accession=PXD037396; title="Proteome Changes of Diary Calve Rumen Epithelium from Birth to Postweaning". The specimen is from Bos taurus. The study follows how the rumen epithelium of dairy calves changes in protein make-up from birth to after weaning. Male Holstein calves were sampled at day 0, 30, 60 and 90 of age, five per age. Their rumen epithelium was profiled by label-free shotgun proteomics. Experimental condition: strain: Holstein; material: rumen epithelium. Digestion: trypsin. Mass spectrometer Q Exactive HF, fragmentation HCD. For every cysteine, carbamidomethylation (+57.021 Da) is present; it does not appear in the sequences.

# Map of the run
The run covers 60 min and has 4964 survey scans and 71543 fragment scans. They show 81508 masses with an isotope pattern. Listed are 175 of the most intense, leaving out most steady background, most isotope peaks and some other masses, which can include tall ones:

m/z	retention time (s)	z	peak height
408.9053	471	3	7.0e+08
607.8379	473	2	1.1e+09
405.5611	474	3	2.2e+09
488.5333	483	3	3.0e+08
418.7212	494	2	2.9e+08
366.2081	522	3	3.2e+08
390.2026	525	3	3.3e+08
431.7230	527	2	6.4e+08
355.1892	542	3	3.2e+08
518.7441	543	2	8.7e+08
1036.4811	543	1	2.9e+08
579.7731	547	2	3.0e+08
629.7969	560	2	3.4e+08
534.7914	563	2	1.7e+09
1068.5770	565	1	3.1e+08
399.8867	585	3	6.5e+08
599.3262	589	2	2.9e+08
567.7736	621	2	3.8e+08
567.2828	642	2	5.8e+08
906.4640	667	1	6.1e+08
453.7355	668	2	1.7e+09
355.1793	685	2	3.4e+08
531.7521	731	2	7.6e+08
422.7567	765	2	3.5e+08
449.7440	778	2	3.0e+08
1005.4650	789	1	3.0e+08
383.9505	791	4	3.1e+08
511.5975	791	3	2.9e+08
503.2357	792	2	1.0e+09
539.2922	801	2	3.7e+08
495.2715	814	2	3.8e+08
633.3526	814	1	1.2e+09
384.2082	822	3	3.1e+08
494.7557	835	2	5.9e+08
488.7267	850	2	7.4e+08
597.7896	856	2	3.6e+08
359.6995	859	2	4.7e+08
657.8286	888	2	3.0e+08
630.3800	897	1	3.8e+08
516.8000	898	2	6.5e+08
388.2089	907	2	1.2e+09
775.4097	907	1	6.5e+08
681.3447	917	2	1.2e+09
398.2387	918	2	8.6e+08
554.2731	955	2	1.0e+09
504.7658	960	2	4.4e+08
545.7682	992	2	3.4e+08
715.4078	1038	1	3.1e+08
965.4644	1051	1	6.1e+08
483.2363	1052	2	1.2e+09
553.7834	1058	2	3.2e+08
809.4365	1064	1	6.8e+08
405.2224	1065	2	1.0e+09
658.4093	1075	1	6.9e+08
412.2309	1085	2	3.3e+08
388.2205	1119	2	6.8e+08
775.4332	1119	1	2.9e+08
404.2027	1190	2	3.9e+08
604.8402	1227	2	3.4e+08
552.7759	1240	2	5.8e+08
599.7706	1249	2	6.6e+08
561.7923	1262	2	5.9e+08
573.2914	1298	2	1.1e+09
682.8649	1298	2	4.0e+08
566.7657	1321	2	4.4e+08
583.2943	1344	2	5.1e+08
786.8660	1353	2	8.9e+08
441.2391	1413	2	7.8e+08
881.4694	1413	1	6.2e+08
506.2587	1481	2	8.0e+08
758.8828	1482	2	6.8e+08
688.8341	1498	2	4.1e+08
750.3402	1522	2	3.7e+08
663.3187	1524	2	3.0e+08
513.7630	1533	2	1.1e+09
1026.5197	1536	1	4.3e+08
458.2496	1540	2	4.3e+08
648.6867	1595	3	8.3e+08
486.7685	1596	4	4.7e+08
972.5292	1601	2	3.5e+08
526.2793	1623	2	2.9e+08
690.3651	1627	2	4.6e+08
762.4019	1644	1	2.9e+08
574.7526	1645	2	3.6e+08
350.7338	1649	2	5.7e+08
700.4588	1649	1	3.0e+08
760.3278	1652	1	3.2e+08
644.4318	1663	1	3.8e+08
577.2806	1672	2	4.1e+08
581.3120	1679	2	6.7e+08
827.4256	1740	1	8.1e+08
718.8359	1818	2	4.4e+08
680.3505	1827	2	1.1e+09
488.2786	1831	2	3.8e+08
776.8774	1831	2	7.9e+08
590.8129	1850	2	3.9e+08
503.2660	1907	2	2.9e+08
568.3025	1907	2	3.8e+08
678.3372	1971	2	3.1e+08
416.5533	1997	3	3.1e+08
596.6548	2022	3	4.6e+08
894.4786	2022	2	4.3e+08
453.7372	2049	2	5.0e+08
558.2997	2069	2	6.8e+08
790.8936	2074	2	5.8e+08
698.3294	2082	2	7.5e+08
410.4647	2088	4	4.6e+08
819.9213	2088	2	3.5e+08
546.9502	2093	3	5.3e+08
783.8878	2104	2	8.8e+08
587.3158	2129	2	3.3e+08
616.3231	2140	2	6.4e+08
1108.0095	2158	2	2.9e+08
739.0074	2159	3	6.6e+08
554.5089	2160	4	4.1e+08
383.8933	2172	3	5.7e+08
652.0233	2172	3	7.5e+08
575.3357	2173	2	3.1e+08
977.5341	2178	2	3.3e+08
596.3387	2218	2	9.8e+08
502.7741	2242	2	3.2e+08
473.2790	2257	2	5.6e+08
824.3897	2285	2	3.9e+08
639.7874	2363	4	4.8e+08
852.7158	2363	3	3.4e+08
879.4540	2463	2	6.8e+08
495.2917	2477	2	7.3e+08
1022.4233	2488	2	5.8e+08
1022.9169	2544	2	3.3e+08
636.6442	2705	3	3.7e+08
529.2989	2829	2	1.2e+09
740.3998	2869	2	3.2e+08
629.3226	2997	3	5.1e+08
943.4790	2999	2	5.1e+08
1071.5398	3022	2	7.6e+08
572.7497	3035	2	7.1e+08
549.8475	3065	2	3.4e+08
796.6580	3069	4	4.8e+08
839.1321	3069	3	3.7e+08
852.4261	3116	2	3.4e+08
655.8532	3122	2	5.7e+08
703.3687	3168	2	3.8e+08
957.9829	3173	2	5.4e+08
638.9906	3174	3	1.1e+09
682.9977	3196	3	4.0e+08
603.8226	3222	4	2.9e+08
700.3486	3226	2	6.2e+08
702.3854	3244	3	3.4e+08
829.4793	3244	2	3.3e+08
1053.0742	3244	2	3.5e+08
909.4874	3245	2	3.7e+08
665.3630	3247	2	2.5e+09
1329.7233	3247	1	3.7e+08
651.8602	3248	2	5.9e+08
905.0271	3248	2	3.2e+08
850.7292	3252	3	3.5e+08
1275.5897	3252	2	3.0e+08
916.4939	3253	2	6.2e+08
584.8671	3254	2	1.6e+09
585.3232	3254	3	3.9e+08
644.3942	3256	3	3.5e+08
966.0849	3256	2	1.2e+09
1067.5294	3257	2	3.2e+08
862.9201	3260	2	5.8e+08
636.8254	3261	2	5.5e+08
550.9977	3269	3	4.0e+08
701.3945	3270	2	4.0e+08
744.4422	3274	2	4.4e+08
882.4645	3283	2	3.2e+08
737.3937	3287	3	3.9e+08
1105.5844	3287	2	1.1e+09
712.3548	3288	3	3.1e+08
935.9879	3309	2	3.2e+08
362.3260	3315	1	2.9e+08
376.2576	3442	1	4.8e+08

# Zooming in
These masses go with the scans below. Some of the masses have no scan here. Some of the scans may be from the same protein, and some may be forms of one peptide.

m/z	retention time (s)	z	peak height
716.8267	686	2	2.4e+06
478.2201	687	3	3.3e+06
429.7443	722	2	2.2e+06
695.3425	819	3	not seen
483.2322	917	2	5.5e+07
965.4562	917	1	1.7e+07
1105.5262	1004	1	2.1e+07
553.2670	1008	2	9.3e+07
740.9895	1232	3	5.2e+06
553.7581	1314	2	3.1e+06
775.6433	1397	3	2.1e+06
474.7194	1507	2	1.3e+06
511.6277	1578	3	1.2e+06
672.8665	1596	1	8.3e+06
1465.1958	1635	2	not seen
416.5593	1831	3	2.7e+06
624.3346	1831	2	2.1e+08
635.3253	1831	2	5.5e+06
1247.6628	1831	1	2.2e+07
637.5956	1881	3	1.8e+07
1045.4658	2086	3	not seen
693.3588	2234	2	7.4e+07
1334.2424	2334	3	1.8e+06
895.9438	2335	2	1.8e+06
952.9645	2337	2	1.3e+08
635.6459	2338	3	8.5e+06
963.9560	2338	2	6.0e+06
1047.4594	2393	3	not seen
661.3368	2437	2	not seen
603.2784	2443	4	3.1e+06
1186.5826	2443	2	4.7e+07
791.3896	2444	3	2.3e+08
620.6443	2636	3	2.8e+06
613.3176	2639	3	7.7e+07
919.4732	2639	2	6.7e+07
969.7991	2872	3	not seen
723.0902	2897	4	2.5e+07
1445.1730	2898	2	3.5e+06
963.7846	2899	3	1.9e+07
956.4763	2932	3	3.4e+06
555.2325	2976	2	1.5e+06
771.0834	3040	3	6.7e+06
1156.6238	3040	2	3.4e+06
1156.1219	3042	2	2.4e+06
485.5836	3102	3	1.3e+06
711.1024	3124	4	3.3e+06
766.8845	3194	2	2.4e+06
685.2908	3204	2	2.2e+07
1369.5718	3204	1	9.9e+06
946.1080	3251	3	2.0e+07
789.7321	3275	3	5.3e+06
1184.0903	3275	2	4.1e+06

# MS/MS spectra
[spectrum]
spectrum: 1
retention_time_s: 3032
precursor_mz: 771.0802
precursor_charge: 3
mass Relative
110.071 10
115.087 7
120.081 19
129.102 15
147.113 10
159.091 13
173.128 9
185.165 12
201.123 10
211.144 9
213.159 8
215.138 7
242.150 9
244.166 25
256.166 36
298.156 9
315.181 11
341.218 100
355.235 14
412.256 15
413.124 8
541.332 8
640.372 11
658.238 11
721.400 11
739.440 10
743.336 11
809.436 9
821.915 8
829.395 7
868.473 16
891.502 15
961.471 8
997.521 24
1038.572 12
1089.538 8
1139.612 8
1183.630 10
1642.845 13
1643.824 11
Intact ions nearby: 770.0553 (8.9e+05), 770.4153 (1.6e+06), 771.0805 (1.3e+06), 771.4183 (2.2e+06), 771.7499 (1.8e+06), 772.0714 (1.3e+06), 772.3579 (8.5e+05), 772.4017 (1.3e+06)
Potential peptides:
- AAIVWKPGGSFSIEEVEVAPPK (almost certain)
Assignments: 147.113 is y1 | 244.166 is y2 | 341.218 is y3 | 412.256 is y4 | 640.372 is y6 | 739.440 is y7 | 868.473 is y8 | 997.521 is y9 | 1642.845 is y16 | 821.915 is y16++ | 256.166 is b3 | 355.235 is b4 | 129.102 is y1-H2O | 1183.630 is b12-H2O | 115.087 is a2 | 173.128 is int. SI-CO | 185.165 is int. IV-CO | 201.123 is int. SI | 213.159 is int. IV | 315.181 is int. WK | 120.081 is immonium F | 159.091 is immonium W

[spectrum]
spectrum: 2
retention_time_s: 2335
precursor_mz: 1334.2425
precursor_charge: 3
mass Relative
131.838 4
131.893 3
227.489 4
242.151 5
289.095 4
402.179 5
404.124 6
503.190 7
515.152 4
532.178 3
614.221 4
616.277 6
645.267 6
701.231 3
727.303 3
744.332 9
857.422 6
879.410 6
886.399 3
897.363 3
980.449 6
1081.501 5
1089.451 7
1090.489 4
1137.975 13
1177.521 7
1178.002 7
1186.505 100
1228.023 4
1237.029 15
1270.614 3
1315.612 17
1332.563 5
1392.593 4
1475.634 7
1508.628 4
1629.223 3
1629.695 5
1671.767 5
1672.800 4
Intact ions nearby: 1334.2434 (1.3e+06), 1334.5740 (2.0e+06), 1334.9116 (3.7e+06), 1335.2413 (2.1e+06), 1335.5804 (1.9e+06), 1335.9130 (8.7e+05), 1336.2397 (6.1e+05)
Potential peptides:
- IQCQDVLECADPVTPPGECCPVCPHTTGGGNTNFGR (highly likely)
Assignments: 879.410 is y9 | 980.449 is y10 | 1081.501 is y11 | 1315.612 is y13 | 1475.634 is y14 | 1671.767 is y16 | 1089.451 is y20++ | 1137.975 is y21++ | 1186.505 is y22++ | 1237.029 is y23++ | 1392.593 is y26++ | 1629.223 is y30++ | 242.151 is b2 | 402.179 is b3 | 645.267 is b5 | 744.332 is b6 | 857.422 is b7 | 1332.563 is b11 | 1629.695 is b14 | 1178.002 is y22-NH3++ | 1228.023 is y23-H2O++ | 727.303 is b6-NH3 | 289.095 is int. QC | 404.124 is int. CQD | 503.190 is int. CQDV

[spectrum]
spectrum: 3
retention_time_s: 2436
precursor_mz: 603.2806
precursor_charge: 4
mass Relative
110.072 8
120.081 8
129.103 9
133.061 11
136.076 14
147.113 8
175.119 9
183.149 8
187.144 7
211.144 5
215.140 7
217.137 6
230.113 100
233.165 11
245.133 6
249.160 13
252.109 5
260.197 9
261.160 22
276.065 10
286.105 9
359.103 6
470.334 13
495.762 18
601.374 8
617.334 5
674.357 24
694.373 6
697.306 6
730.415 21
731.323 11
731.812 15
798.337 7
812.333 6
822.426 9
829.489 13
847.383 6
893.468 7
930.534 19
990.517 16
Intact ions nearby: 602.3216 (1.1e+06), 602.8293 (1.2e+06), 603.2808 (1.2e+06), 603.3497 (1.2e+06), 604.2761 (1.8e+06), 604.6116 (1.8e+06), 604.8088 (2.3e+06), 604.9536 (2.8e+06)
Potential peptides:
- FLHNPAADQGFVGCALGSNIQR + a calcium ion in place of two protons (+37.947 Da) (site open) (about even)
Assignments: 175.119 is y1 | 617.334 is y5 | 674.357 is y6 | 261.160 is b2 | 812.333 is b15++ | 233.165 is a2 | 110.072 is immonium H | 120.081 is immonium F

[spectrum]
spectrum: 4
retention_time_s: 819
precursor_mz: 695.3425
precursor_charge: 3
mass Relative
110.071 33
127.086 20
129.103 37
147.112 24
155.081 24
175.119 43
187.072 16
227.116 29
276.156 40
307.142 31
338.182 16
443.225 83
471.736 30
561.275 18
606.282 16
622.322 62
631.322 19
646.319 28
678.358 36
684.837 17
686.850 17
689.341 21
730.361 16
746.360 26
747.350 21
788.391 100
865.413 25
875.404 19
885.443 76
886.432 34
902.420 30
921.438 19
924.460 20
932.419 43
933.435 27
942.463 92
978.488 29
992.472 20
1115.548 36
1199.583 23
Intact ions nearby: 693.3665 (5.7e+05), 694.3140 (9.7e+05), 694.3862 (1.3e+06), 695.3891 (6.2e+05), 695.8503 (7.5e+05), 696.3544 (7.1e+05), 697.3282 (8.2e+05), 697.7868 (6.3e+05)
Potential peptides:
- GEP(ox)GPHGVQGPIGPP(ox)GEEGKR (less likely)
Assignments: 175.119 is y1 | 788.391 is y7 | 885.443 is y8 | 443.225 is y8++ | 942.463 is y9 | 471.736 is y9++ | 187.072 is b2 | 747.350 is b8 | 875.404 is b9 | 932.419 is b10 | 1199.583 is b13 | 924.460 is y9-H2O | 689.341 is precursor-H2O+++ | 127.086 is int. GP-CO | 155.081 is int. GP | 561.275 is int. P(ox)GPHGV | 110.071 is immonium H

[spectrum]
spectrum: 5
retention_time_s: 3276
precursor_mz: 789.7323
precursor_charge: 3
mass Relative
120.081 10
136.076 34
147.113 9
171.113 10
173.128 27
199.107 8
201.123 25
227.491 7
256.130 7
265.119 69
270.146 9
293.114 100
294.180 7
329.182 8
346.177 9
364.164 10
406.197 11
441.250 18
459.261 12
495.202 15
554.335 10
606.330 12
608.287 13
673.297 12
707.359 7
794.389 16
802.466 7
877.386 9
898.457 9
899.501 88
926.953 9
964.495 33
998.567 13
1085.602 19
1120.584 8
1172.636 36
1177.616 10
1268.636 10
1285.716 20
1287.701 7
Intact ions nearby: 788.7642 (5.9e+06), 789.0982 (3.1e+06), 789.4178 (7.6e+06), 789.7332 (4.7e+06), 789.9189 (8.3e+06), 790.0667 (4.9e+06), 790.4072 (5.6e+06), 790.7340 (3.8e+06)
Potential peptides:
- VTPGSTCAVFGLGGVGLSVIMGCK (highly likely)
Assignments: 147.113 is y1 | 364.164 is y3 | 495.202 is y4 | 608.287 is y5 | 707.359 is y6 | 794.389 is y7 | 964.495 is y9 | 1120.584 is y11 | 1177.616 is y12 | 201.123 is b2 | 173.128 is a2 | 256.130 is int. TPG | 120.081 is immonium F
Probably mixed in: YEISSVPTFLFFK/2 at m/z 789.42, with 293.114 is b2 | 294.180 is y2 | 406.197 is b3 | 441.250 is y3 | 554.335 is y4 | 899.501 is y7 | 998.567 is y8 | 1085.602 is y9 | 1172.636 is y10 | 1285.716 is y11

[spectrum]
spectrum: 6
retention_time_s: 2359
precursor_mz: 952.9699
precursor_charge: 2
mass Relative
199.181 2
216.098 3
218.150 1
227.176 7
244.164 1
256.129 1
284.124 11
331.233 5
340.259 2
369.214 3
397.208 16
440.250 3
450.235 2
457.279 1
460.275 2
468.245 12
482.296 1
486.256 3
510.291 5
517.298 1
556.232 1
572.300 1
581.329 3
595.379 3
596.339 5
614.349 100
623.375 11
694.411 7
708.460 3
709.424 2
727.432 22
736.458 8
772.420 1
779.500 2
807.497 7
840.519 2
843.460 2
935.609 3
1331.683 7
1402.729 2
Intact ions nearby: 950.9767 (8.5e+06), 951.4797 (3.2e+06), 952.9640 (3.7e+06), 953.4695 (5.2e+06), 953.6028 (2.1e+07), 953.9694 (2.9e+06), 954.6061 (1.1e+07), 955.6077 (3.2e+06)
Potential peptides:
- NTGTEAPDYLATVDVNPK (highly likely)
Assignments: 244.164 is y2 | 457.279 is y4 | 572.300 is y5 | 772.420 is y7 | 843.460 is y8 | 1331.683 is y12 | 1402.729 is y13 | 216.098 is b2 | 440.250 is y4-NH3 | 556.232 is b6-H2O

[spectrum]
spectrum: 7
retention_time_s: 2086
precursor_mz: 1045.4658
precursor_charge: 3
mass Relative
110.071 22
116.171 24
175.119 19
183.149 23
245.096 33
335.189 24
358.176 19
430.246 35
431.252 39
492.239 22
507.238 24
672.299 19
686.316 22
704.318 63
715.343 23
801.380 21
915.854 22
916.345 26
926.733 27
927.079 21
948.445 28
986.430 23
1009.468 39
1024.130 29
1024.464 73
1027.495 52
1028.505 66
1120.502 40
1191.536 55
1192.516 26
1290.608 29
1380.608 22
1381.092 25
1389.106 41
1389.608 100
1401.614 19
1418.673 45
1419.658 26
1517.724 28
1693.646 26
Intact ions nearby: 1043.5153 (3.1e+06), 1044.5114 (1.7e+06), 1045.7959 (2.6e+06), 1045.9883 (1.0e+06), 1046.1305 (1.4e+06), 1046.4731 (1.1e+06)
Potential peptides:
- LPM(ox)PNLKDELHHSGWNTCSSCFGDSTK (about even)
Assignments: 335.189 is y3 | 507.238 is y5 | 1693.646 is y15 | 915.854 is y16++ | 1389.106 is y24++ | 358.176 is b3 | 183.149 is a2 | 110.071 is immonium H | 1389.608 is y24++ M+1

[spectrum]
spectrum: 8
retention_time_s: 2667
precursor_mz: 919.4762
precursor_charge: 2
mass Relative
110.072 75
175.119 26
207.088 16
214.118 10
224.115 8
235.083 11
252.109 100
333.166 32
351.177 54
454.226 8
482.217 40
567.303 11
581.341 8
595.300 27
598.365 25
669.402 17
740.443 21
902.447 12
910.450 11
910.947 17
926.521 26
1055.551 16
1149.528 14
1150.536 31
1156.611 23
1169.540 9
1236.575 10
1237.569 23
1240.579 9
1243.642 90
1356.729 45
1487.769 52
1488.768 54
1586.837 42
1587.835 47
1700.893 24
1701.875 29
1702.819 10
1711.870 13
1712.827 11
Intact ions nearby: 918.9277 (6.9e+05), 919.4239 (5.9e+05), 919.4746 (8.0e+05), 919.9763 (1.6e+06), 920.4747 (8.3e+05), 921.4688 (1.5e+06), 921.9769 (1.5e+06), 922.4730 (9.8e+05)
Potential peptides:
- HNVMISTEWAAPNVLR (almost certain)
Assignments: 175.119 is y1 | 598.365 is y5 | 669.402 is y6 | 740.443 is y7 | 926.521 is y8 | 1156.611 is y10 | 1243.642 is y11 | 1356.729 is y12 | 1487.769 is y13 | 1586.837 is y14 | 1700.893 is y15 | 252.109 is b2 | 351.177 is b3 | 482.217 is b4 | 595.300 is b5 | 1169.540 is b10 | 1240.579 is b11 | 581.341 is y5-NH3 | 235.083 is b2-NH3 | 333.166 is b3-H2O | 224.115 is a2 | 454.226 is a4 | 567.303 is a5 | 214.118 is int. NV | 110.072 is immonium H | 1488.768 is y13 M+1 | 1587.835 is y14 M+1

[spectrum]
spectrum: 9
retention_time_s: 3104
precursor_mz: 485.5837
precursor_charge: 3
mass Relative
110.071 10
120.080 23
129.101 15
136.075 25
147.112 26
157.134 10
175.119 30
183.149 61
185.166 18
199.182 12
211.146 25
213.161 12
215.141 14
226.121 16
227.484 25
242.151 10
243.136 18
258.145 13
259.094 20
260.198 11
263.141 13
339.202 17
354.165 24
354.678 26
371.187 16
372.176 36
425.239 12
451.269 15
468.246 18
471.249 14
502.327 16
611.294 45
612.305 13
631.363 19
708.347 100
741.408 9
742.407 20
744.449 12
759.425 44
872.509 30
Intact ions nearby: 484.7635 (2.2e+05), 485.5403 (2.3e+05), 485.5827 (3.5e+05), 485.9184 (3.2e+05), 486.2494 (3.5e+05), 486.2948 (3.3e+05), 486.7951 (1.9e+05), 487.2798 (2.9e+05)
Potential peptides:
- EELVYLPCIYR (almost certain)
Assignments: 175.119 is y1 | 451.269 is y3 | 611.294 is y4 | 708.347 is y5 | 354.678 is y5++ | 259.094 is b2 | 372.176 is b3 | 471.249 is b4 | 354.165 is b3-H2O | 136.075 is immonium Y

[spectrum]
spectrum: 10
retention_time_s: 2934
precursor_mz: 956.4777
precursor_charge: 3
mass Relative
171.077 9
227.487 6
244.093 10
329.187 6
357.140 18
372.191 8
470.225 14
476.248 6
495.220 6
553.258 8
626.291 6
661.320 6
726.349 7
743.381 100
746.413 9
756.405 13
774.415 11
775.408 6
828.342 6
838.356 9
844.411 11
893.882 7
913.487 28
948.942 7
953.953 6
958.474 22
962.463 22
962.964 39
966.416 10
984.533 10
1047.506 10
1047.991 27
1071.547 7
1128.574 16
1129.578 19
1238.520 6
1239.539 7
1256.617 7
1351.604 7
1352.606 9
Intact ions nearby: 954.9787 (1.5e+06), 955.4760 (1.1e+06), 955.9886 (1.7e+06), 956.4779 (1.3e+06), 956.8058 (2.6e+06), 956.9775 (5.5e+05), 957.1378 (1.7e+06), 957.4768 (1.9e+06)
Potential peptides:
- GFTGLQGLP(ox)GP(ox)P(ox)GPTGEQGSAGIP(ox)GPFGPR (less likely)
- GFTGLQGLP(ox)GPP(ox)GP(ox)TGEQGSAGIP(ox)GPFGPR (less likely)
The fragments leave the site open.
Assignments (top candidate): 329.187 is y3 | 743.381 is y7 | 372.191 is y7++ | 913.487 is y9 | 984.533 is y10 | 1071.547 is y11 | 1128.574 is y12 | 1256.617 is y13 | 962.463 is y20++ | 1047.506 is y22++ | 476.248 is b5 | 661.320 is b7 | 774.415 is b8 | 726.349 is y7-NH3 | 953.953 is y20-NH3++ | 756.405 is b8-H2O | 746.413 is a8 | 171.077 is int. P(ox)G | 962.964 is y20++ M+1 | 1129.578 is y12 M+1

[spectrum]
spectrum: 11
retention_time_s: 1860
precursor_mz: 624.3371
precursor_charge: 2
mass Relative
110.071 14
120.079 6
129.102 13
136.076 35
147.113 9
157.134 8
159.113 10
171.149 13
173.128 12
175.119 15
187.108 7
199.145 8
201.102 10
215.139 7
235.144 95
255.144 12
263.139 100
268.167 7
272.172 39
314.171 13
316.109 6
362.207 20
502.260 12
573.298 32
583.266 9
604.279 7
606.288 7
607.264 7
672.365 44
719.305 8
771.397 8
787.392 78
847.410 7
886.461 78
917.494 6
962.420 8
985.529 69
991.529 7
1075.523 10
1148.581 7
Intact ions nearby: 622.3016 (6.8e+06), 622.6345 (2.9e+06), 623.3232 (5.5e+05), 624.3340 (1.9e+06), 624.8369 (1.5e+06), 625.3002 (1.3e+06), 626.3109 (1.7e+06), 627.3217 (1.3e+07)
Potential peptides:
- VYVVDVATEPR (almost certain)
Assignments: 175.119 is y1 | 272.172 is y2 | 502.260 is y4 | 573.298 is y5 | 672.365 is y6 | 787.392 is y7 | 886.461 is y8 | 985.529 is y9 | 263.139 is b2 | 362.207 is b3 | 255.144 is y2-NH3 | 235.144 is a2 | 171.149 is int. VV-CO | 199.145 is int. VV | 314.171 is int. VVD | 136.076 is immonium Y

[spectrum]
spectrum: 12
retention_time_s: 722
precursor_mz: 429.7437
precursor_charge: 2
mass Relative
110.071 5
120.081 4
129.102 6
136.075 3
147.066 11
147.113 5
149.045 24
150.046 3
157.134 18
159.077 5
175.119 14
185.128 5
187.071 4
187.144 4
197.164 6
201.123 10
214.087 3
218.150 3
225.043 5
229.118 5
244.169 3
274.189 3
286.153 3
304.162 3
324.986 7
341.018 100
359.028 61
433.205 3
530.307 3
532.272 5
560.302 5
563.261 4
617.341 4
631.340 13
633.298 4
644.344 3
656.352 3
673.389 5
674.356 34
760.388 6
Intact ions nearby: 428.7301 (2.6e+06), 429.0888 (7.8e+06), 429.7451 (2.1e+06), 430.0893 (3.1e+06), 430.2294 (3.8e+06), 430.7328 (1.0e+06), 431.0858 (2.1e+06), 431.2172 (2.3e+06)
Potential peptides:
- ALGSNIQR (almost certain)
Assignments: 175.119 is y1 | 530.307 is y4 | 617.341 is y5 | 674.356 is y6 | 185.128 is b2 | 286.153 is y2-NH3 | 656.352 is y6-H2O | 157.134 is a2

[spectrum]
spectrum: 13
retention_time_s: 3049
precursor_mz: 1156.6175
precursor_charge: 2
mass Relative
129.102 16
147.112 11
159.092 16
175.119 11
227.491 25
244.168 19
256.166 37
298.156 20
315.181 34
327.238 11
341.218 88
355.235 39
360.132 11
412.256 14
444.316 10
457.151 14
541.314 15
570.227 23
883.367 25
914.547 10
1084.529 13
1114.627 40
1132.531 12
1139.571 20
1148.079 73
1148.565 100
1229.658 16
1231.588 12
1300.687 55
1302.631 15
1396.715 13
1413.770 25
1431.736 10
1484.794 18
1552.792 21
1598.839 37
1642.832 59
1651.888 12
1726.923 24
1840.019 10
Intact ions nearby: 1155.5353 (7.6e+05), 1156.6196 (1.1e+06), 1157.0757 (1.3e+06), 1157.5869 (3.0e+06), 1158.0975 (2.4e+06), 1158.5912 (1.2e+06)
Potential peptides:
- AAIVWKPGGSFSIEEVEVAPPK at M+1 (highly likely)
Assignments: 147.112 is y1 | 244.168 is y2 | 341.218 is y3 | 412.256 is y4 | 1431.736 is y13 | 1642.832 is y16 | 256.166 is b3 | 355.235 is b4 | 541.314 is b5 | 129.102 is y1-H2O | 327.238 is a4 | 159.092 is immonium W
Probably mixed in: SQNASLQVAIADAEQRGELALK/2 at m/z 1156.61, with 444.316 is y4 | 914.547 is y8 | 1114.627 is y10 | 1300.687 is y12 | 1413.770 is y13

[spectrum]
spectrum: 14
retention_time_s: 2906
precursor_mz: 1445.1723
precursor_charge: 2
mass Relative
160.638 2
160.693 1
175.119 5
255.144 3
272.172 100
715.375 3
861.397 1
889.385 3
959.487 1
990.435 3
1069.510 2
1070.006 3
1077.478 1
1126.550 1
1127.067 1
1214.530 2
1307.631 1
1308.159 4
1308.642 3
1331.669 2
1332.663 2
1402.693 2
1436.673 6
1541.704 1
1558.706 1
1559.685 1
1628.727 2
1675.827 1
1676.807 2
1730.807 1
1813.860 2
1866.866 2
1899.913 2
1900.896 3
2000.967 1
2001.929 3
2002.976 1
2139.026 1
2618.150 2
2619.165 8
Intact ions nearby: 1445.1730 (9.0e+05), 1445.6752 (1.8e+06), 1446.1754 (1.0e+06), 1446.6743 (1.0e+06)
Potential peptides:
- CDLSYLHTSHCLASGEVMISALGDPR (highly likely)
Assignments: 175.119 is y1 | 272.172 is y2 | 715.375 is y7 | 959.487 is y9 | 1331.669 is y13 | 1402.693 is y14 | 1675.827 is y16 | 1899.913 is y18 | 2000.967 is y19 | 1069.510 is y20++ | 1307.631 is y24++ | 889.385 is b7 | 990.435 is b8 | 1077.478 is b9 | 1214.530 is b10 | 1558.706 is b13 | 2618.150 is b24 | 255.144 is y2-NH3 | 861.397 is a7 | 1436.673 is precursor-NH3++ | 1070.006 is y20++ M+1 | 1332.663 is y13 M+1

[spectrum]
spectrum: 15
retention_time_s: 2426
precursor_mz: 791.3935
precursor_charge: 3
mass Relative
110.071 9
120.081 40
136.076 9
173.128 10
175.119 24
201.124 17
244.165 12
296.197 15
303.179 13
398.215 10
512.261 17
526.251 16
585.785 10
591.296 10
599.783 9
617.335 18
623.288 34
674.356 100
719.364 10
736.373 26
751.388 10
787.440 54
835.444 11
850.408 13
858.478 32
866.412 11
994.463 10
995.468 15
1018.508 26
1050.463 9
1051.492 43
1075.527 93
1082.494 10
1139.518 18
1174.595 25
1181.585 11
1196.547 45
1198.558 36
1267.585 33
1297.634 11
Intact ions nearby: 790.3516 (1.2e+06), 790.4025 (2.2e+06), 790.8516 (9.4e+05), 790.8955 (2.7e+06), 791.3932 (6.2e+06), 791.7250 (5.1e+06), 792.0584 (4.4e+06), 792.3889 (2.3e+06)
Compared with scan 12, this peptide measures about 1513.69 Da heavier. Shared peaks include that scan's y1, y5 and y6.
Potential peptides:
- FLHNPAADQGFVGCALGSNIQR (almost certain)
Assignments: 175.119 is y1 | 303.179 is y2 | 617.335 is y5 | 674.356 is y6 | 787.440 is y7 | 858.478 is y8 | 1018.508 is y9 | 1075.527 is y10 | 1174.595 is y11 | 398.215 is b3 | 512.261 is b4 | 751.388 is b7 | 866.412 is b8 | 994.463 is b9 | 1051.492 is b10 | 526.251 is b10++ | 1198.558 is b11 | 599.783 is b11++ | 1297.634 is b12 | 591.296 is b5-H2O | 110.071 is immonium H | 120.081 is immonium F
Probably mixed in: ISIAGGSCVIGGGYGGR/2 at m/z 790.90, with 201.124 is b2 | 623.288 is y7 | 736.373 is y8 | 835.444 is y9 | 995.468 is y10 | 1139.518 is y12 | 1196.547 is y13 | 1267.585 is y14

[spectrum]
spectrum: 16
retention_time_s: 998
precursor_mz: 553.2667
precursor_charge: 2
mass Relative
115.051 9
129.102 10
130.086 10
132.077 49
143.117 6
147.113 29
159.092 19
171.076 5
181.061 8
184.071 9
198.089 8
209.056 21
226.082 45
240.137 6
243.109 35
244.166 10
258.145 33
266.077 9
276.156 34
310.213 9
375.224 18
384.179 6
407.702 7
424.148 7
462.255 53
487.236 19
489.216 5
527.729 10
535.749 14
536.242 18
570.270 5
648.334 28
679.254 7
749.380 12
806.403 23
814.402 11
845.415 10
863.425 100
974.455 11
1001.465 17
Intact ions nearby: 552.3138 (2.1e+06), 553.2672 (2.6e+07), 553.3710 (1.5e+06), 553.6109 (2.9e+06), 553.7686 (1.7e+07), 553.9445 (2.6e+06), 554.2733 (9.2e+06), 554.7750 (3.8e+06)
Potential peptides:
- NQGGTWSVEK (almost certain)
Assignments: 147.113 is y1 | 276.156 is y2 | 375.224 is y3 | 462.255 is y4 | 648.334 is y5 | 749.380 is y6 | 806.403 is y7 | 863.425 is y8 | 243.109 is b2 | 129.102 is y1-H2O | 130.086 is y1-NH3 | 258.145 is y2-H2O | 845.415 is y8-H2O | 974.455 is y9-NH3 | 487.236 is y9-H2O++ | 226.082 is b2-NH3 | 115.051 is int. GG | 159.092 is immonium W

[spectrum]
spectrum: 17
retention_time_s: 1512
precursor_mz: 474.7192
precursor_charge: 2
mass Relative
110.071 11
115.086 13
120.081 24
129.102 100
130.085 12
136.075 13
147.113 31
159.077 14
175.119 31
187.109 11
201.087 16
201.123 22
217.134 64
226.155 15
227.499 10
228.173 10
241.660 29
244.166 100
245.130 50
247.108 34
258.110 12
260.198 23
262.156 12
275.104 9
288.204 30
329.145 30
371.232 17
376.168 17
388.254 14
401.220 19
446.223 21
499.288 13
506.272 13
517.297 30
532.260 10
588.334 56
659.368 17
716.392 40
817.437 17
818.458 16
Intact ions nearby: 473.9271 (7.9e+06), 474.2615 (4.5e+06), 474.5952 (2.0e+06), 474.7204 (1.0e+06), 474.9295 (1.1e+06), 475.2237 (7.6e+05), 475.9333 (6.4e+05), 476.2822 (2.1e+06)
Potential peptides:
- (pyro)-QYDISDPK (almost certain)
Assignments: 147.113 is y1 | 244.166 is y2 | 446.223 is y4 | 275.104 is b2 | 129.102 is y1-H2O | 130.085 is y1-NH3 | 226.155 is y2-H2O | 247.108 is a2 | 136.075 is immonium Y

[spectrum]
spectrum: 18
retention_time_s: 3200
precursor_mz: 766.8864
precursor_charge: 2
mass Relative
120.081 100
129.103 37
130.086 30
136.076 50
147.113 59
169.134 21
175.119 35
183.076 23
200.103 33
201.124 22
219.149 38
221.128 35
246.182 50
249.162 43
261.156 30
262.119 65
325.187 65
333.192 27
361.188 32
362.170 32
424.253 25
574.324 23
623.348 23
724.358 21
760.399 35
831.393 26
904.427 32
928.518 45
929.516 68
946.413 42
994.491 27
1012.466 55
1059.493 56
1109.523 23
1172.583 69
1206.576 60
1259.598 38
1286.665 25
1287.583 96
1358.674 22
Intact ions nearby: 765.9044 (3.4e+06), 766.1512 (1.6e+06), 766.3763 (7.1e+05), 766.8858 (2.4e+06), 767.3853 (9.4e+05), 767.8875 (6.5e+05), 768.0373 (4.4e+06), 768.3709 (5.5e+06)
Potential peptides:
- GGFVLLDGETFEVK with a sodium ion in place of a proton (+21.982 Da); the site is not settled (highly likely)
Assignments: 147.113 is y1 | 246.182 is y2 | 831.393 is y7 | 946.413 is y8 | 1059.493 is y9 | 1172.583 is y10 | 262.119 is b3 | 361.188 is b4 | 1287.583 is b12 | 129.103 is y1-H2O | 130.086 is y1-NH3 | 333.192 is a4 | 1259.598 is a12 | 120.081 is immonium F

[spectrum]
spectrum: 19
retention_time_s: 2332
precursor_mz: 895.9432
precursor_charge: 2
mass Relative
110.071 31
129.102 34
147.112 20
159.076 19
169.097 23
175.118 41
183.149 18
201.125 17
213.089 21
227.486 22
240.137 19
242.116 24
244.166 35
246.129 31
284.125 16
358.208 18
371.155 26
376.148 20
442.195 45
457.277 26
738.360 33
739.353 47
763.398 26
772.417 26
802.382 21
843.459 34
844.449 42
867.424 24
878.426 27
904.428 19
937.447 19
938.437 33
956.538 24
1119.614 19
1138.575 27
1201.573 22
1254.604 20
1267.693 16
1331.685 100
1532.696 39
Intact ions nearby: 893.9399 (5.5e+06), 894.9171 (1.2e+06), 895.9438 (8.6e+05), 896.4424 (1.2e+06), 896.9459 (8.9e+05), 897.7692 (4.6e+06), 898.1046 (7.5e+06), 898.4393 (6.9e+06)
Against scan 6, this peptide measures about 114.05 Da lighter. The peaks in common include scan 6's y2, y4, y7, y8 and y12.
Potential peptides:
- TGTEAPDYLATVDVNPK (almost certain)
Assignments: 147.112 is y1 | 244.166 is y2 | 358.208 is y3 | 457.277 is y4 | 772.417 is y7 | 843.459 is y8 | 956.538 is y9 | 1119.614 is y10 | 1331.685 is y12 | 159.076 is b2 | 129.102 is y1-H2O | 242.116 is b3-H2O | 371.155 is b4-H2O | 442.195 is b5-H2O | 1201.573 is b12-H2O | 284.125 is int. APD | 376.148 is int. PDY

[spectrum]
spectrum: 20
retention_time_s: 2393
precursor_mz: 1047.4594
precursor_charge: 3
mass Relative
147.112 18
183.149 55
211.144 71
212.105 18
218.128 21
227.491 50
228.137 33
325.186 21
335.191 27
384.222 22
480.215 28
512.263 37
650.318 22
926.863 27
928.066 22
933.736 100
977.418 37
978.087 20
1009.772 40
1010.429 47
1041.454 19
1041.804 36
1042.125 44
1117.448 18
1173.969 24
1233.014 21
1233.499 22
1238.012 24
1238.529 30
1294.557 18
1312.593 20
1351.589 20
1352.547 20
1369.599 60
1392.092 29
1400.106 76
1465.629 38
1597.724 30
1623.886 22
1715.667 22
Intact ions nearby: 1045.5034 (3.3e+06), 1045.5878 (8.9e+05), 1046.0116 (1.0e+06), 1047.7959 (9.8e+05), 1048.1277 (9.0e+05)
Potential peptides:
- LPMPNLKDELHHSGWNTCSSCFGDSTK plus a sodium ion in place of a proton (+21.982 Da), site not determined (about even)
Assignments: 147.112 is y1 | 335.191 is y3 | 1715.667 is y15 | 926.863 is y16++ | 1173.969 is y20++ | 1238.012 is y21++ | 1294.557 is y22++ | 1351.589 is y23++ | 1400.106 is y24++ | 933.736 is y24+++ | 1465.629 is y25++ | 977.418 is y25+++ | 1009.772 is y26+++ | 211.144 is b2 | 183.149 is a2 | 1041.454 is precursor-H2O+++ | 1041.804 is precursor-NH3+++

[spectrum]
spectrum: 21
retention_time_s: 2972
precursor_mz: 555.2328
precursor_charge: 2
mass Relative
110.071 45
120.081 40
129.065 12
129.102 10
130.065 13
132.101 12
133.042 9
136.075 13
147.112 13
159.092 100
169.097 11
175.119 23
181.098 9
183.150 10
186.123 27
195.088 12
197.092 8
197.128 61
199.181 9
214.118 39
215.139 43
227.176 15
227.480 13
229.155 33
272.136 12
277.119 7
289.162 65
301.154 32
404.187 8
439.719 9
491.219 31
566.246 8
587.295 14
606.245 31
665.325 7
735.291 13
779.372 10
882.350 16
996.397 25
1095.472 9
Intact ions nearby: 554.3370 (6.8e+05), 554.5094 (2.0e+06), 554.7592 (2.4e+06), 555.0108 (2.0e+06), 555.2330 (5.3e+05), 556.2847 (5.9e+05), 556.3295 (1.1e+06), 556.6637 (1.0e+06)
Potential peptides:
- GGDCSSDIWL (about even)
Assignments: 132.101 is y1 | 133.042 is immonium C(cam) | 159.092 is immonium W

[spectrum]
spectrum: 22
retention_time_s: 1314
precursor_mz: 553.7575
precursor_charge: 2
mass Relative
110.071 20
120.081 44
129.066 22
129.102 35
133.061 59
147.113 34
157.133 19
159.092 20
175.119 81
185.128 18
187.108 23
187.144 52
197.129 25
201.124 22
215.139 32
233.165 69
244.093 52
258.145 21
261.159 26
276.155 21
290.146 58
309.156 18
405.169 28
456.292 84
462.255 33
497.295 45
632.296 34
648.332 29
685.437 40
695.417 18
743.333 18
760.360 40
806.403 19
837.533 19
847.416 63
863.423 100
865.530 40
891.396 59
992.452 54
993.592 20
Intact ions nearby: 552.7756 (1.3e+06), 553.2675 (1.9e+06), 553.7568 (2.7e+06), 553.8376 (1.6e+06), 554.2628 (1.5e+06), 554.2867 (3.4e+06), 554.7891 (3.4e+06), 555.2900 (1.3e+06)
Compared with scan 16, the neutral mass is about 0.98 Da heavier. Recurring here: that scan's y1, y2, y4, y5, y7 and y8. Shifted by that mass: scan 16's b2 to 244.093.
Potential peptides:
- N(deam)QGGTWSVEK (more likely than not)
- NQ(deam)GGTWSVEK (less likely)
The fragments leave the site open.
Assignments (top candidate): 147.113 is y1 | 276.155 is y2 | 462.255 is y4 | 648.332 is y5 | 806.403 is y7 | 863.423 is y8 | 244.093 is b2 | 129.102 is y1-H2O | 258.145 is y2-H2O | 159.092 is immonium W

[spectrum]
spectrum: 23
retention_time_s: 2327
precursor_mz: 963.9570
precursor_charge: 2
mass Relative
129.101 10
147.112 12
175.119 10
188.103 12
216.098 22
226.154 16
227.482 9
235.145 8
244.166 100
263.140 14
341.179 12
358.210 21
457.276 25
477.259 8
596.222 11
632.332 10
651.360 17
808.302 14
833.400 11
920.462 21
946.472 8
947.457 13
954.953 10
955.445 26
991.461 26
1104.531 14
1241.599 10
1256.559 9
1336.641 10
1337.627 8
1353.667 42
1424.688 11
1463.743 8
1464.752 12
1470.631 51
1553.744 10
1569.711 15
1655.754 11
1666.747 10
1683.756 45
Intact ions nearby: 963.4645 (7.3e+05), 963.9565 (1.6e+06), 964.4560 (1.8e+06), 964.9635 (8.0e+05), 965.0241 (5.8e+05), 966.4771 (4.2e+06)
Potential peptides: unknown

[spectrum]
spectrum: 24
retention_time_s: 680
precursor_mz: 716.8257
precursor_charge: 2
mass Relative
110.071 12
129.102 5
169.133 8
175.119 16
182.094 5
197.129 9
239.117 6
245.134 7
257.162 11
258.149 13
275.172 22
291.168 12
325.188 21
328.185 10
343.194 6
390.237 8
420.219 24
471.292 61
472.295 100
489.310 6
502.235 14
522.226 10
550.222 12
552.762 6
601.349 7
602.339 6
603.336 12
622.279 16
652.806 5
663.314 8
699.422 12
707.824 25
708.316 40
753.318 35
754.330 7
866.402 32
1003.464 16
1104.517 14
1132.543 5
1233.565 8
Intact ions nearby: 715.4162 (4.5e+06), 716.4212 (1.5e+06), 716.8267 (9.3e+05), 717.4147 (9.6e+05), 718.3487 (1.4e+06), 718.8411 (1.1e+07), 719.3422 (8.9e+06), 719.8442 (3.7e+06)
Potential peptides:
- QAETHLMSDGTSR (almost certain)
Assignments: 175.119 is y1 | 420.219 is y4 | 622.279 is y6 | 753.318 is y7 | 866.402 is y8 | 1003.464 is y9 | 502.235 is y9++ | 1104.517 is y10 | 552.762 is y10++ | 1233.565 is y11 | 652.806 is y12++ | 182.094 is b2-H2O | 550.222 is b5-NH3 | 663.314 is b6-NH3 | 707.824 is precursor-H2O++ | 708.316 is precursor-NH3++ | 245.134 is int. LM | 110.071 is immonium H

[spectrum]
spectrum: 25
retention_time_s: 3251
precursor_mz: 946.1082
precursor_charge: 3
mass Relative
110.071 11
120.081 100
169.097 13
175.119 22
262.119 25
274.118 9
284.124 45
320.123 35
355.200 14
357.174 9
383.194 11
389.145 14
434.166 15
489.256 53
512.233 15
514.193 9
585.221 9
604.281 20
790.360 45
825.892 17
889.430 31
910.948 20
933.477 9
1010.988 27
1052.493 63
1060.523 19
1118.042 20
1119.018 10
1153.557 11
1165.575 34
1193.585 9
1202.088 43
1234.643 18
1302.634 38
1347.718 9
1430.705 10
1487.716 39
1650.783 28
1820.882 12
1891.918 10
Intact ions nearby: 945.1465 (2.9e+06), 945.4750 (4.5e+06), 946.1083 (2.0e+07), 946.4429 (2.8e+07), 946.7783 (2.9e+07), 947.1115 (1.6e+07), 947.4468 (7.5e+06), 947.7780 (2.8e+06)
Potential peptides:
- DGFNPADVEAGLYGQHLYVWDWQR (almost certain)
Assignments: 175.119 is y1 | 489.256 is y3 | 604.281 is y4 | 790.360 is y5 | 889.430 is y6 | 1052.493 is y7 | 1165.575 is y8 | 1302.634 is y9 | 1430.705 is y10 | 1487.716 is y11 | 1650.783 is y12 | 825.892 is y12++ | 1820.882 is y14 | 910.948 is y14++ | 1891.918 is y15 | 1010.988 is y16++ | 1060.523 is y17++ | 1118.042 is y18++ | 1153.557 is y19++ | 1202.088 is y20++ | 320.123 is b3 | 434.166 is b4 | 514.193 is b5-NH3 | 169.097 is int. PA | 262.119 is int. FN | 284.124 is int. PAD | 357.174 is int. VEAG | 383.194 is int. PADV | 512.233 is int. PADVE | 110.071 is immonium H | 120.081 is immonium F

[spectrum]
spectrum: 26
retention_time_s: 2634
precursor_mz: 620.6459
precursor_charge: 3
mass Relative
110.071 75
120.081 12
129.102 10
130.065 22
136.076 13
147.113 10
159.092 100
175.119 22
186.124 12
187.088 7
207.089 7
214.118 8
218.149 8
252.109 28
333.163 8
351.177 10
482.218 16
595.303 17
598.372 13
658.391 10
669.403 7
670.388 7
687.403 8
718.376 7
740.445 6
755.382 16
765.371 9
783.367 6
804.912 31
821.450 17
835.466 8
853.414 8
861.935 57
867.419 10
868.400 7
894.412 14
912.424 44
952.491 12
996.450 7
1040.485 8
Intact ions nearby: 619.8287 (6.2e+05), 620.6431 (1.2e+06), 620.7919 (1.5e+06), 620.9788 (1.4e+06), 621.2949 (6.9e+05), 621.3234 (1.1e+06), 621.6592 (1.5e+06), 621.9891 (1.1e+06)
Relative to scan 8, this peptide measures about 21.98 Da heavier. Shared peaks include scan 8's b2, b3, b4, b5, y1, y5, y6 and y7.
Potential peptides:
- HNVMISTEWAAPNVLR plus a sodium ion in place of a proton (+21.982 Da), site not determined (highly likely)
Assignments: 175.119 is y1 | 598.372 is y5 | 669.403 is y6 | 740.445 is y7 | 755.382 is y13++ | 804.912 is y14++ | 861.935 is y15++ | 252.109 is b2 | 351.177 is b3 | 482.218 is b4 | 595.303 is b5 | 853.414 is y15-NH3++ | 333.163 is b3-H2O | 765.371 is b7-H2O | 186.124 is int. NV-CO | 214.118 is int. NV | 110.071 is immonium H | 159.092 is immonium W

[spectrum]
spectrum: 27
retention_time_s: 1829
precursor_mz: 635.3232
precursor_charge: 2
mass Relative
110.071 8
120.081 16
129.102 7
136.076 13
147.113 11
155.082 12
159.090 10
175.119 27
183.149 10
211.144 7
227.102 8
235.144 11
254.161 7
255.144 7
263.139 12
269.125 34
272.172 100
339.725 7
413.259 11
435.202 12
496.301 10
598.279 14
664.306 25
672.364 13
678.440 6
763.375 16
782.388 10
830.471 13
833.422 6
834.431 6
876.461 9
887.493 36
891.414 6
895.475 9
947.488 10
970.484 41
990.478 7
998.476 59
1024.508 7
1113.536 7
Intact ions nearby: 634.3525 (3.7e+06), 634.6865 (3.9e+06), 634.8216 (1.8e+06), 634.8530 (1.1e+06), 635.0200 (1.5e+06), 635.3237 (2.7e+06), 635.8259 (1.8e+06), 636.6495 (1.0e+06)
Potential peptides:
- VYVVDVATEPR with a sodium ion in place of a proton (+21.982 Da) (unlocalised) (less likely)
Assignments: 175.119 is y1 | 272.172 is y2 | 672.364 is y6 | 263.139 is b2 | 598.279 is b5 | 998.476 is b9 | 254.161 is y2-H2O | 255.144 is y2-NH3 | 891.414 is y8-NH3 | 990.478 is y9-NH3 | 235.144 is a2 | 970.484 is a9 | 227.102 is int. EP | 136.076 is immonium Y

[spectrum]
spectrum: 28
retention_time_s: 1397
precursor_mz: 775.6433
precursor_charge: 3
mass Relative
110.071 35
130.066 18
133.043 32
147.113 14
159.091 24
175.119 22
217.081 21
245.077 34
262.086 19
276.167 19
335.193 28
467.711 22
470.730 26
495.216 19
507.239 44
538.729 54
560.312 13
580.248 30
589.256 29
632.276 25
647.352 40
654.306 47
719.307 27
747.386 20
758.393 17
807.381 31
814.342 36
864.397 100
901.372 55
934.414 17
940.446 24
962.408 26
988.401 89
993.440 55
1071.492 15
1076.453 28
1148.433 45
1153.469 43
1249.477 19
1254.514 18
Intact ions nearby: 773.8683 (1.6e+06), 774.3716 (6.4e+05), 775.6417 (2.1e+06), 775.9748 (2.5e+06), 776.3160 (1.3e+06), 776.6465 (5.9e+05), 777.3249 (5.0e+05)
Potential peptides:
- DELHHSGWNTCSSCFGDSTK (almost certain)
Assignments: 147.113 is y1 | 335.193 is y3 | 507.239 is y5 | 654.306 is y6 | 814.342 is y7 | 901.372 is y8 | 988.401 is y9 | 1148.433 is y10 | 1249.477 is y11 | 245.077 is b2 | 495.216 is b4 | 632.276 is b5 | 719.307 is b6 | 962.408 is b8 | 1076.453 is b9 | 538.729 is b9++ | 589.256 is b10++ | 580.248 is b10-H2O++ | 217.081 is a2 | 934.414 is a8 | 262.086 is int. TC | 110.071 is immonium H | 133.043 is immonium C(cam) | 159.091 is immonium W

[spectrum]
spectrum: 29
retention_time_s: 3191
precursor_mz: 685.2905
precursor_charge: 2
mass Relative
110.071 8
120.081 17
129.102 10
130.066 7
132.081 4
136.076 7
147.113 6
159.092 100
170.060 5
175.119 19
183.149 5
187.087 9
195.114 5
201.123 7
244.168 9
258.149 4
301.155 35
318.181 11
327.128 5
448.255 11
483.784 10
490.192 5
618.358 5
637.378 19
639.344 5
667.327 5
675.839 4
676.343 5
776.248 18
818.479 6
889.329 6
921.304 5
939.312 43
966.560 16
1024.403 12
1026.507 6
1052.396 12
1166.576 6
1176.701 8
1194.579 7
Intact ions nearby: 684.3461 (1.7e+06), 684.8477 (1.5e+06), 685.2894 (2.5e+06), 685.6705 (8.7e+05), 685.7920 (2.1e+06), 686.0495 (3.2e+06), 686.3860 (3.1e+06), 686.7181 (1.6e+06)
Potential peptides:
- YPGGDCSSDIWL (highly likely)
Assignments: 318.181 is y2 | 490.192 is b5 | 939.312 is b9 | 1052.396 is b10 | 921.304 is b9-H2O | 1024.403 is a10 | 327.128 is int. PGGD | 136.076 is immonium Y | 159.092 is immonium W
Probably mixed in: KLPGDVTEGEVISLGLPFGK/3 at m/z 686.05, with 147.113 is y1 | 448.255 is y4 | 618.358 is y6 | 818.479 is y8 | 1026.507 is b10

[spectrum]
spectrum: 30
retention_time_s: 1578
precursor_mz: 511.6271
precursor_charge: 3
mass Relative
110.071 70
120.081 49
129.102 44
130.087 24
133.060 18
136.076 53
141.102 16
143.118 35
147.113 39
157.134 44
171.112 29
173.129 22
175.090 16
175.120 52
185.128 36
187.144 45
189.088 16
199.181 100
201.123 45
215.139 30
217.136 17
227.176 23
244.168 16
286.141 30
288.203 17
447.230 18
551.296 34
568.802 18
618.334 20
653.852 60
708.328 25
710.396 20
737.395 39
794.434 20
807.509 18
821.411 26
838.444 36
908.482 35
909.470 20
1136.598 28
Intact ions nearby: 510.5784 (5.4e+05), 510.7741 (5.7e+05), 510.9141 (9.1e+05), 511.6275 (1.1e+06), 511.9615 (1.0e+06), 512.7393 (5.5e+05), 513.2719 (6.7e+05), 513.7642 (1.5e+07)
Potential peptides:
- IIAVDINKDKFEK (almost certain)
Assignments: 147.113 is y1 | 794.434 is y6 | 908.482 is y7 | 1136.598 is y9 | 568.802 is y9++ | 618.334 is y10++ | 653.852 is y11++ | 710.396 is y12++ | 227.176 is b2 | 129.102 is y1-H2O | 130.087 is y1-NH3 | 199.181 is a2 | 286.141 is int. AVD | 120.081 is immonium F

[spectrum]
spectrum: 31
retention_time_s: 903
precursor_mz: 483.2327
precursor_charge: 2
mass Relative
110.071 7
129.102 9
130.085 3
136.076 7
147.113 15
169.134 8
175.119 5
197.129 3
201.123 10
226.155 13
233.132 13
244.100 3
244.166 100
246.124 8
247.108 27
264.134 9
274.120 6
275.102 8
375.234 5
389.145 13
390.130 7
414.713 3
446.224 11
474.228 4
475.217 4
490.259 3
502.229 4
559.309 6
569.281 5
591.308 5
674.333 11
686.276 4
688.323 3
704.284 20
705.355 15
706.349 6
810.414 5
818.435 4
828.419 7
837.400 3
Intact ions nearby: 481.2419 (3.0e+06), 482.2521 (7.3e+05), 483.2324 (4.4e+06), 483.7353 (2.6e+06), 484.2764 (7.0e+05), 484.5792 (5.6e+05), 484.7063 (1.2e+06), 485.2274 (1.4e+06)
Against scan 17, the neutral mass is about 17.03 Da heavier. Recurring here: that scan's y1, y2 and y4.
Potential peptides:
- QYDISDPK (almost certain)
Assignments: 147.113 is y1 | 244.166 is y2 | 446.224 is y4 | 559.309 is y5 | 674.333 is y6 | 837.400 is y7 | 129.102 is y1-H2O | 130.085 is y1-NH3 | 226.155 is y2-H2O | 274.120 is b2-H2O | 275.102 is b2-NH3 | 389.145 is b3-H2O | 390.130 is b3-NH3 | 502.229 is b4-H2O | 704.284 is b6-H2O | 264.134 is a2 | 474.228 is precursor-H2O++ | 201.123 is int. IS | 136.076 is immonium Y
Probably mixed in: M(ox)LNTDLSR/2 at m/z 483.24, with 175.119 is y1 | 375.234 is y3 | 490.259 is y4 | 591.308 is y5 | 705.355 is y6 | 818.435 is y7

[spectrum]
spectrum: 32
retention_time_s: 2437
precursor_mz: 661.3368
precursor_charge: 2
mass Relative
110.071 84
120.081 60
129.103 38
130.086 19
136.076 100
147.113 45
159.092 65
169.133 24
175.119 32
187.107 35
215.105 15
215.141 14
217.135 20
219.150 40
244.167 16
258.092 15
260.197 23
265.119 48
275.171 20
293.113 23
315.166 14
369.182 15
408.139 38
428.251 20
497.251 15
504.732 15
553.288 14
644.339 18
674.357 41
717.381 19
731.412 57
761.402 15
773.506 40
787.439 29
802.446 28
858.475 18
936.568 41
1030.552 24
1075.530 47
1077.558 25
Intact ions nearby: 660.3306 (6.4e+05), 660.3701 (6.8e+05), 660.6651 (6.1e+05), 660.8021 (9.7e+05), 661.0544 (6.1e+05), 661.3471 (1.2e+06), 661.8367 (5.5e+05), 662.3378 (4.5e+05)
Against scan 15, this peptide measures about 1050.50 Da lighter. Recurring here: scan 15's y1, y6, y7, y8 and y10.
Potential peptides:
- FVGCALGSNIQR (highly likely)
Assignments: 175.119 is y1 | 674.357 is y6 | 787.439 is y7 | 858.475 is y8 | 1075.530 is y10 | 219.150 is a2 | 315.166 is int. SNI | 120.081 is immonium F

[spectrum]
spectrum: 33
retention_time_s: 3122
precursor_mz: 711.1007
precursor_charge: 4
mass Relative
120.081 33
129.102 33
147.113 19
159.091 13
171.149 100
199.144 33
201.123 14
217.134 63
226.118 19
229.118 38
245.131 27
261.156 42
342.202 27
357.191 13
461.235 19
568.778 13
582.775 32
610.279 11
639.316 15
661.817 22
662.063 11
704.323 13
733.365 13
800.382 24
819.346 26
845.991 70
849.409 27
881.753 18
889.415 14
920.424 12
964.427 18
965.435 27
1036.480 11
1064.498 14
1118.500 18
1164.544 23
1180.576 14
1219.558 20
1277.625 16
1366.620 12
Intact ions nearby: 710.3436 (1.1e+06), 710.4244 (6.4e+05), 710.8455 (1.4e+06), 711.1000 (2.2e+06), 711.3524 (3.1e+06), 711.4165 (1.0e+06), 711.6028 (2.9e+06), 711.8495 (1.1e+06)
Potential peptides:
- VVPFFERPDFQLFTGNKDQDAENK (highly likely)
Assignments: 147.113 is y1 | 261.156 is y2 | 461.235 is y4 | 704.323 is y6 | 819.346 is y7 | 1118.500 is y10 | 1219.558 is y11 | 610.279 is y11++ | 1366.620 is y12 | 800.382 is y20+++ | 849.409 is y21+++ | 881.753 is y22+++ | 199.144 is b2 | 129.102 is y1-H2O | 171.149 is a2 | 217.134 is int. PF-CO | 245.131 is int. PF | 120.081 is immonium F

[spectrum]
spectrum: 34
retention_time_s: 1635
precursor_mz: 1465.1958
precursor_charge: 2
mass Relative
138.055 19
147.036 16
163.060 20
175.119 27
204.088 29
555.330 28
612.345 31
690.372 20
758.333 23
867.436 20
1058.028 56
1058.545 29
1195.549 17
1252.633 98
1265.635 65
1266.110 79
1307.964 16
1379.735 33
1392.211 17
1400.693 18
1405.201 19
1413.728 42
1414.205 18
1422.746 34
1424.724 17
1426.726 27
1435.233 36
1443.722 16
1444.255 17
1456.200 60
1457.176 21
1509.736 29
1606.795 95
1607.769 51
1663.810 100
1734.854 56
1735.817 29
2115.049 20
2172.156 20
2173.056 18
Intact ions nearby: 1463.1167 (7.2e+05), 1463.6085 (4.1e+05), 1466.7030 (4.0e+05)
Potential peptides:
- GPTGSP(ox)GTSGP(ox)PGLAGPP(ox)GSP(ox)GPQGSTGPP(ox)GIR (less likely)
- GP(ox)TGSPGTSGPP(ox)GLAGPP(ox)GSP(ox)GPQGSTGPP(ox)GIR (less likely)
The fragments leave the site open.
Assignments (top candidate): 175.119 is y1 | 555.330 is y5 | 612.345 is y6 | 1252.633 is y13 | 1509.736 is y16 | 1606.795 is y17 | 1663.810 is y18 | 1734.854 is y19 | 2115.049 is y23 | 1058.028 is y23++ | 1265.635 is y28++ | 758.333 is b9 | 1195.549 is b14 | 1456.200 is precursor-H2O++

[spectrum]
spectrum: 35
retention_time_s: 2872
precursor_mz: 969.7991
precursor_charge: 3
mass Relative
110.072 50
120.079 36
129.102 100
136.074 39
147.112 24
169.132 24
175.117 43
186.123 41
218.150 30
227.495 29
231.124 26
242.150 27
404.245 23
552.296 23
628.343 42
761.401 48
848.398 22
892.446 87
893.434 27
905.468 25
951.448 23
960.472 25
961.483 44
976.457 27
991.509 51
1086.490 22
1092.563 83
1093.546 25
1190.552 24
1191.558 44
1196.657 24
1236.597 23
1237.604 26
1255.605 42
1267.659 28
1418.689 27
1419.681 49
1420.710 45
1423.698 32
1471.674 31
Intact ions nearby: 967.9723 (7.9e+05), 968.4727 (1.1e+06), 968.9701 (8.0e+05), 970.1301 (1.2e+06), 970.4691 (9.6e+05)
Potential peptides:
- GKPVYHFGNTSTFSEYTVMDEISVAK (highly likely)
Assignments: 147.112 is y1 | 218.150 is y2 | 404.245 is y4 | 761.401 is y7 | 892.446 is y8 | 991.509 is y9 | 1092.563 is y10 | 1255.605 is y11 | 1471.674 is y13 | 186.123 is b2 | 129.102 is y1-H2O | 1237.604 is y11-H2O | 1418.689 is b13-H2O | 1419.681 is b13-NH3 | 110.072 is immonium H | 120.079 is immonium F | 136.074 is immonium Y

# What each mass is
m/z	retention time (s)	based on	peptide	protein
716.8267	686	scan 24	QAETHLMSDGTSR	ADH6
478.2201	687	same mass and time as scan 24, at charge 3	QAETHLMSDGTSR	ADH6
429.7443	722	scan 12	ALGSNIQR	SELENBP1
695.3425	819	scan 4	GEP(ox)GPHGVQGPIGPP(ox)GEEGKR (only a guess)	COL5A2, if the peptide is right
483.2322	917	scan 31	QYDISDPK	SELENBP1
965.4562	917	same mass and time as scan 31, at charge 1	QYDISDPK	SELENBP1
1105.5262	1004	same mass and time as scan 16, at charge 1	NQGGTWSVEK	SELENBP1
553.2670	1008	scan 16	NQGGTWSVEK	SELENBP1
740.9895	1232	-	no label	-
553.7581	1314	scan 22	N(deam)QGGTWSVEK (site uncertain)	SELENBP1
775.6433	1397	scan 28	DELHHSGWNTCSSCFGDSTK	SELENBP1
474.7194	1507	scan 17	(pyro)-QYDISDPK	SELENBP1
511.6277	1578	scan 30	IIAVDINKDKFEK	ADH6
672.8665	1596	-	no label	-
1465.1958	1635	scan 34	GPTGSP(ox)GTSGP(ox)PGLAGPP(ox)GSP(ox)GPQGSTGPP(ox)GIR (only a guess)	COL5A2, if the peptide is right
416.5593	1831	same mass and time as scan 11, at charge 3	VYVVDVATEPR	SELENBP1
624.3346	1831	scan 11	VYVVDVATEPR	SELENBP1
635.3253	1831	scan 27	VYVVDVATEPR plus a sodium ion in place of a proton (+21.982 Da), site not determined (only a guess)	SELENBP1, if the peptide is right
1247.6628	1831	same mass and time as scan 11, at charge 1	VYVVDVATEPR	SELENBP1
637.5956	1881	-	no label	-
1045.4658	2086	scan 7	LPM(ox)PNLKDELHHSGWNTCSSCFGDSTK (uncertain)	SELENBP1, if the peptide is right
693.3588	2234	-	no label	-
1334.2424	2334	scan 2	IQCQDVLECADPVTPPGECCPVCPHTTGGGNTNFGR	COL5A2
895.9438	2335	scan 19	TGTEAPDYLATVDVNPK	SELENBP1
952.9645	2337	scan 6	NTGTEAPDYLATVDVNPK	SELENBP1
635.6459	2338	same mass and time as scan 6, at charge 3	NTGTEAPDYLATVDVNPK	SELENBP1
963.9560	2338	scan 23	no label	-
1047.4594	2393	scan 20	LPMPNLKDELHHSGWNTCSSCFGDSTK with a sodium ion in place of a proton (+21.982 Da) (unlocalised) (only a guess)	SELENBP1, if the peptide is right
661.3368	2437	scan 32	FVGCALGSNIQR	SELENBP1
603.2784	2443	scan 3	FLHNPAADQGFVGCALGSNIQR and a calcium ion in place of two protons (+37.947 Da), position not fixed by the fragments (only a guess)	SELENBP1, if the peptide is right
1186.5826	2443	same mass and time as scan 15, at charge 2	FLHNPAADQGFVGCALGSNIQR	SELENBP1
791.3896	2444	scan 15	FLHNPAADQGFVGCALGSNIQR	SELENBP1
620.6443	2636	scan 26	HNVMISTEWAAPNVLR plus a sodium ion in place of a proton (+21.982 Da), site not determined	SELENBP1
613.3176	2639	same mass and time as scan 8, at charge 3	HNVMISTEWAAPNVLR	SELENBP1
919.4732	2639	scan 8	HNVMISTEWAAPNVLR	SELENBP1
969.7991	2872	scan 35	GKPVYHFGNTSTFSEYTVMDEISVAK	ADH6
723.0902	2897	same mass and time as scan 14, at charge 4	CDLSYLHTSHCLASGEVMISALGDPR	SELENBP1
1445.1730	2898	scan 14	CDLSYLHTSHCLASGEVMISALGDPR	SELENBP1
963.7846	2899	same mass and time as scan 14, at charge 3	CDLSYLHTSHCLASGEVMISALGDPR	SELENBP1
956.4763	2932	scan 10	GFTGLQGLP(ox)GP(ox)P(ox)GPTGEQGSAGIP(ox)GPFGPR (only a guess)	COL5A2, if the peptide is right
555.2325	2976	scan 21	GGDCSSDIWL (only a guess)	SELENBP1, if the peptide is right
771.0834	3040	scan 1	AAIVWKPGGSFSIEEVEVAPPK	ADH6
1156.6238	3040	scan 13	AAIVWKPGGSFSIEEVEVAPPK at M+1	ADH6
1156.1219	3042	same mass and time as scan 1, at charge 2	AAIVWKPGGSFSIEEVEVAPPK	ADH6
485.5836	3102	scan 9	EELVYLPCIYR	SELENBP1
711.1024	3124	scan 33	VVPFFERPDFQLFTGNKDQDAENK	ERO1A
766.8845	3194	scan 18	GGFVLLDGETFEVK, carrying a sodium ion in place of a proton (+21.982 Da) at an undetermined site	SELENBP1
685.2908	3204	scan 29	YPGGDCSSDIWL	SELENBP1
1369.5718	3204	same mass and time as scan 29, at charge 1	YPGGDCSSDIWL	SELENBP1
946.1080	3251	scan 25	DGFNPADVEAGLYGQHLYVWDWQR	SELENBP1
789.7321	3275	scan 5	VTPGSTCAVFGLGGVGLSVIMGCK	ADH6
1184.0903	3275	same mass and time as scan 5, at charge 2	VTPGSTCAVFGLGGVGLSVIMGCK	ADH6

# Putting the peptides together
- Scans 1, 5, 13, 24, 30 and 35: 5 peptides of Alcohol dehydrogenase 6 (class V) (ADH6, A0ABI0P400). These scans cover residues 12-33, 119-131, 136-161, 191-214 and 221-233 of its 427 residues.
- Scans 6, 8, 9, 11, 12, 14, 15, 16, 17, 18, 19, 22, 25, 26, 28, 29, 31 and 32: 15 peptides of Methanethiol oxidase (SELENBP1, Q2KJ32). These scans cover residues 24-52, 70-89, 104-114, 131-156, 161-174, 196-235, 255-276, 280-289, 334-341 and 461-472 of its 472 residues. Scans 3, 7, 20, 21 and 27 may belong here too.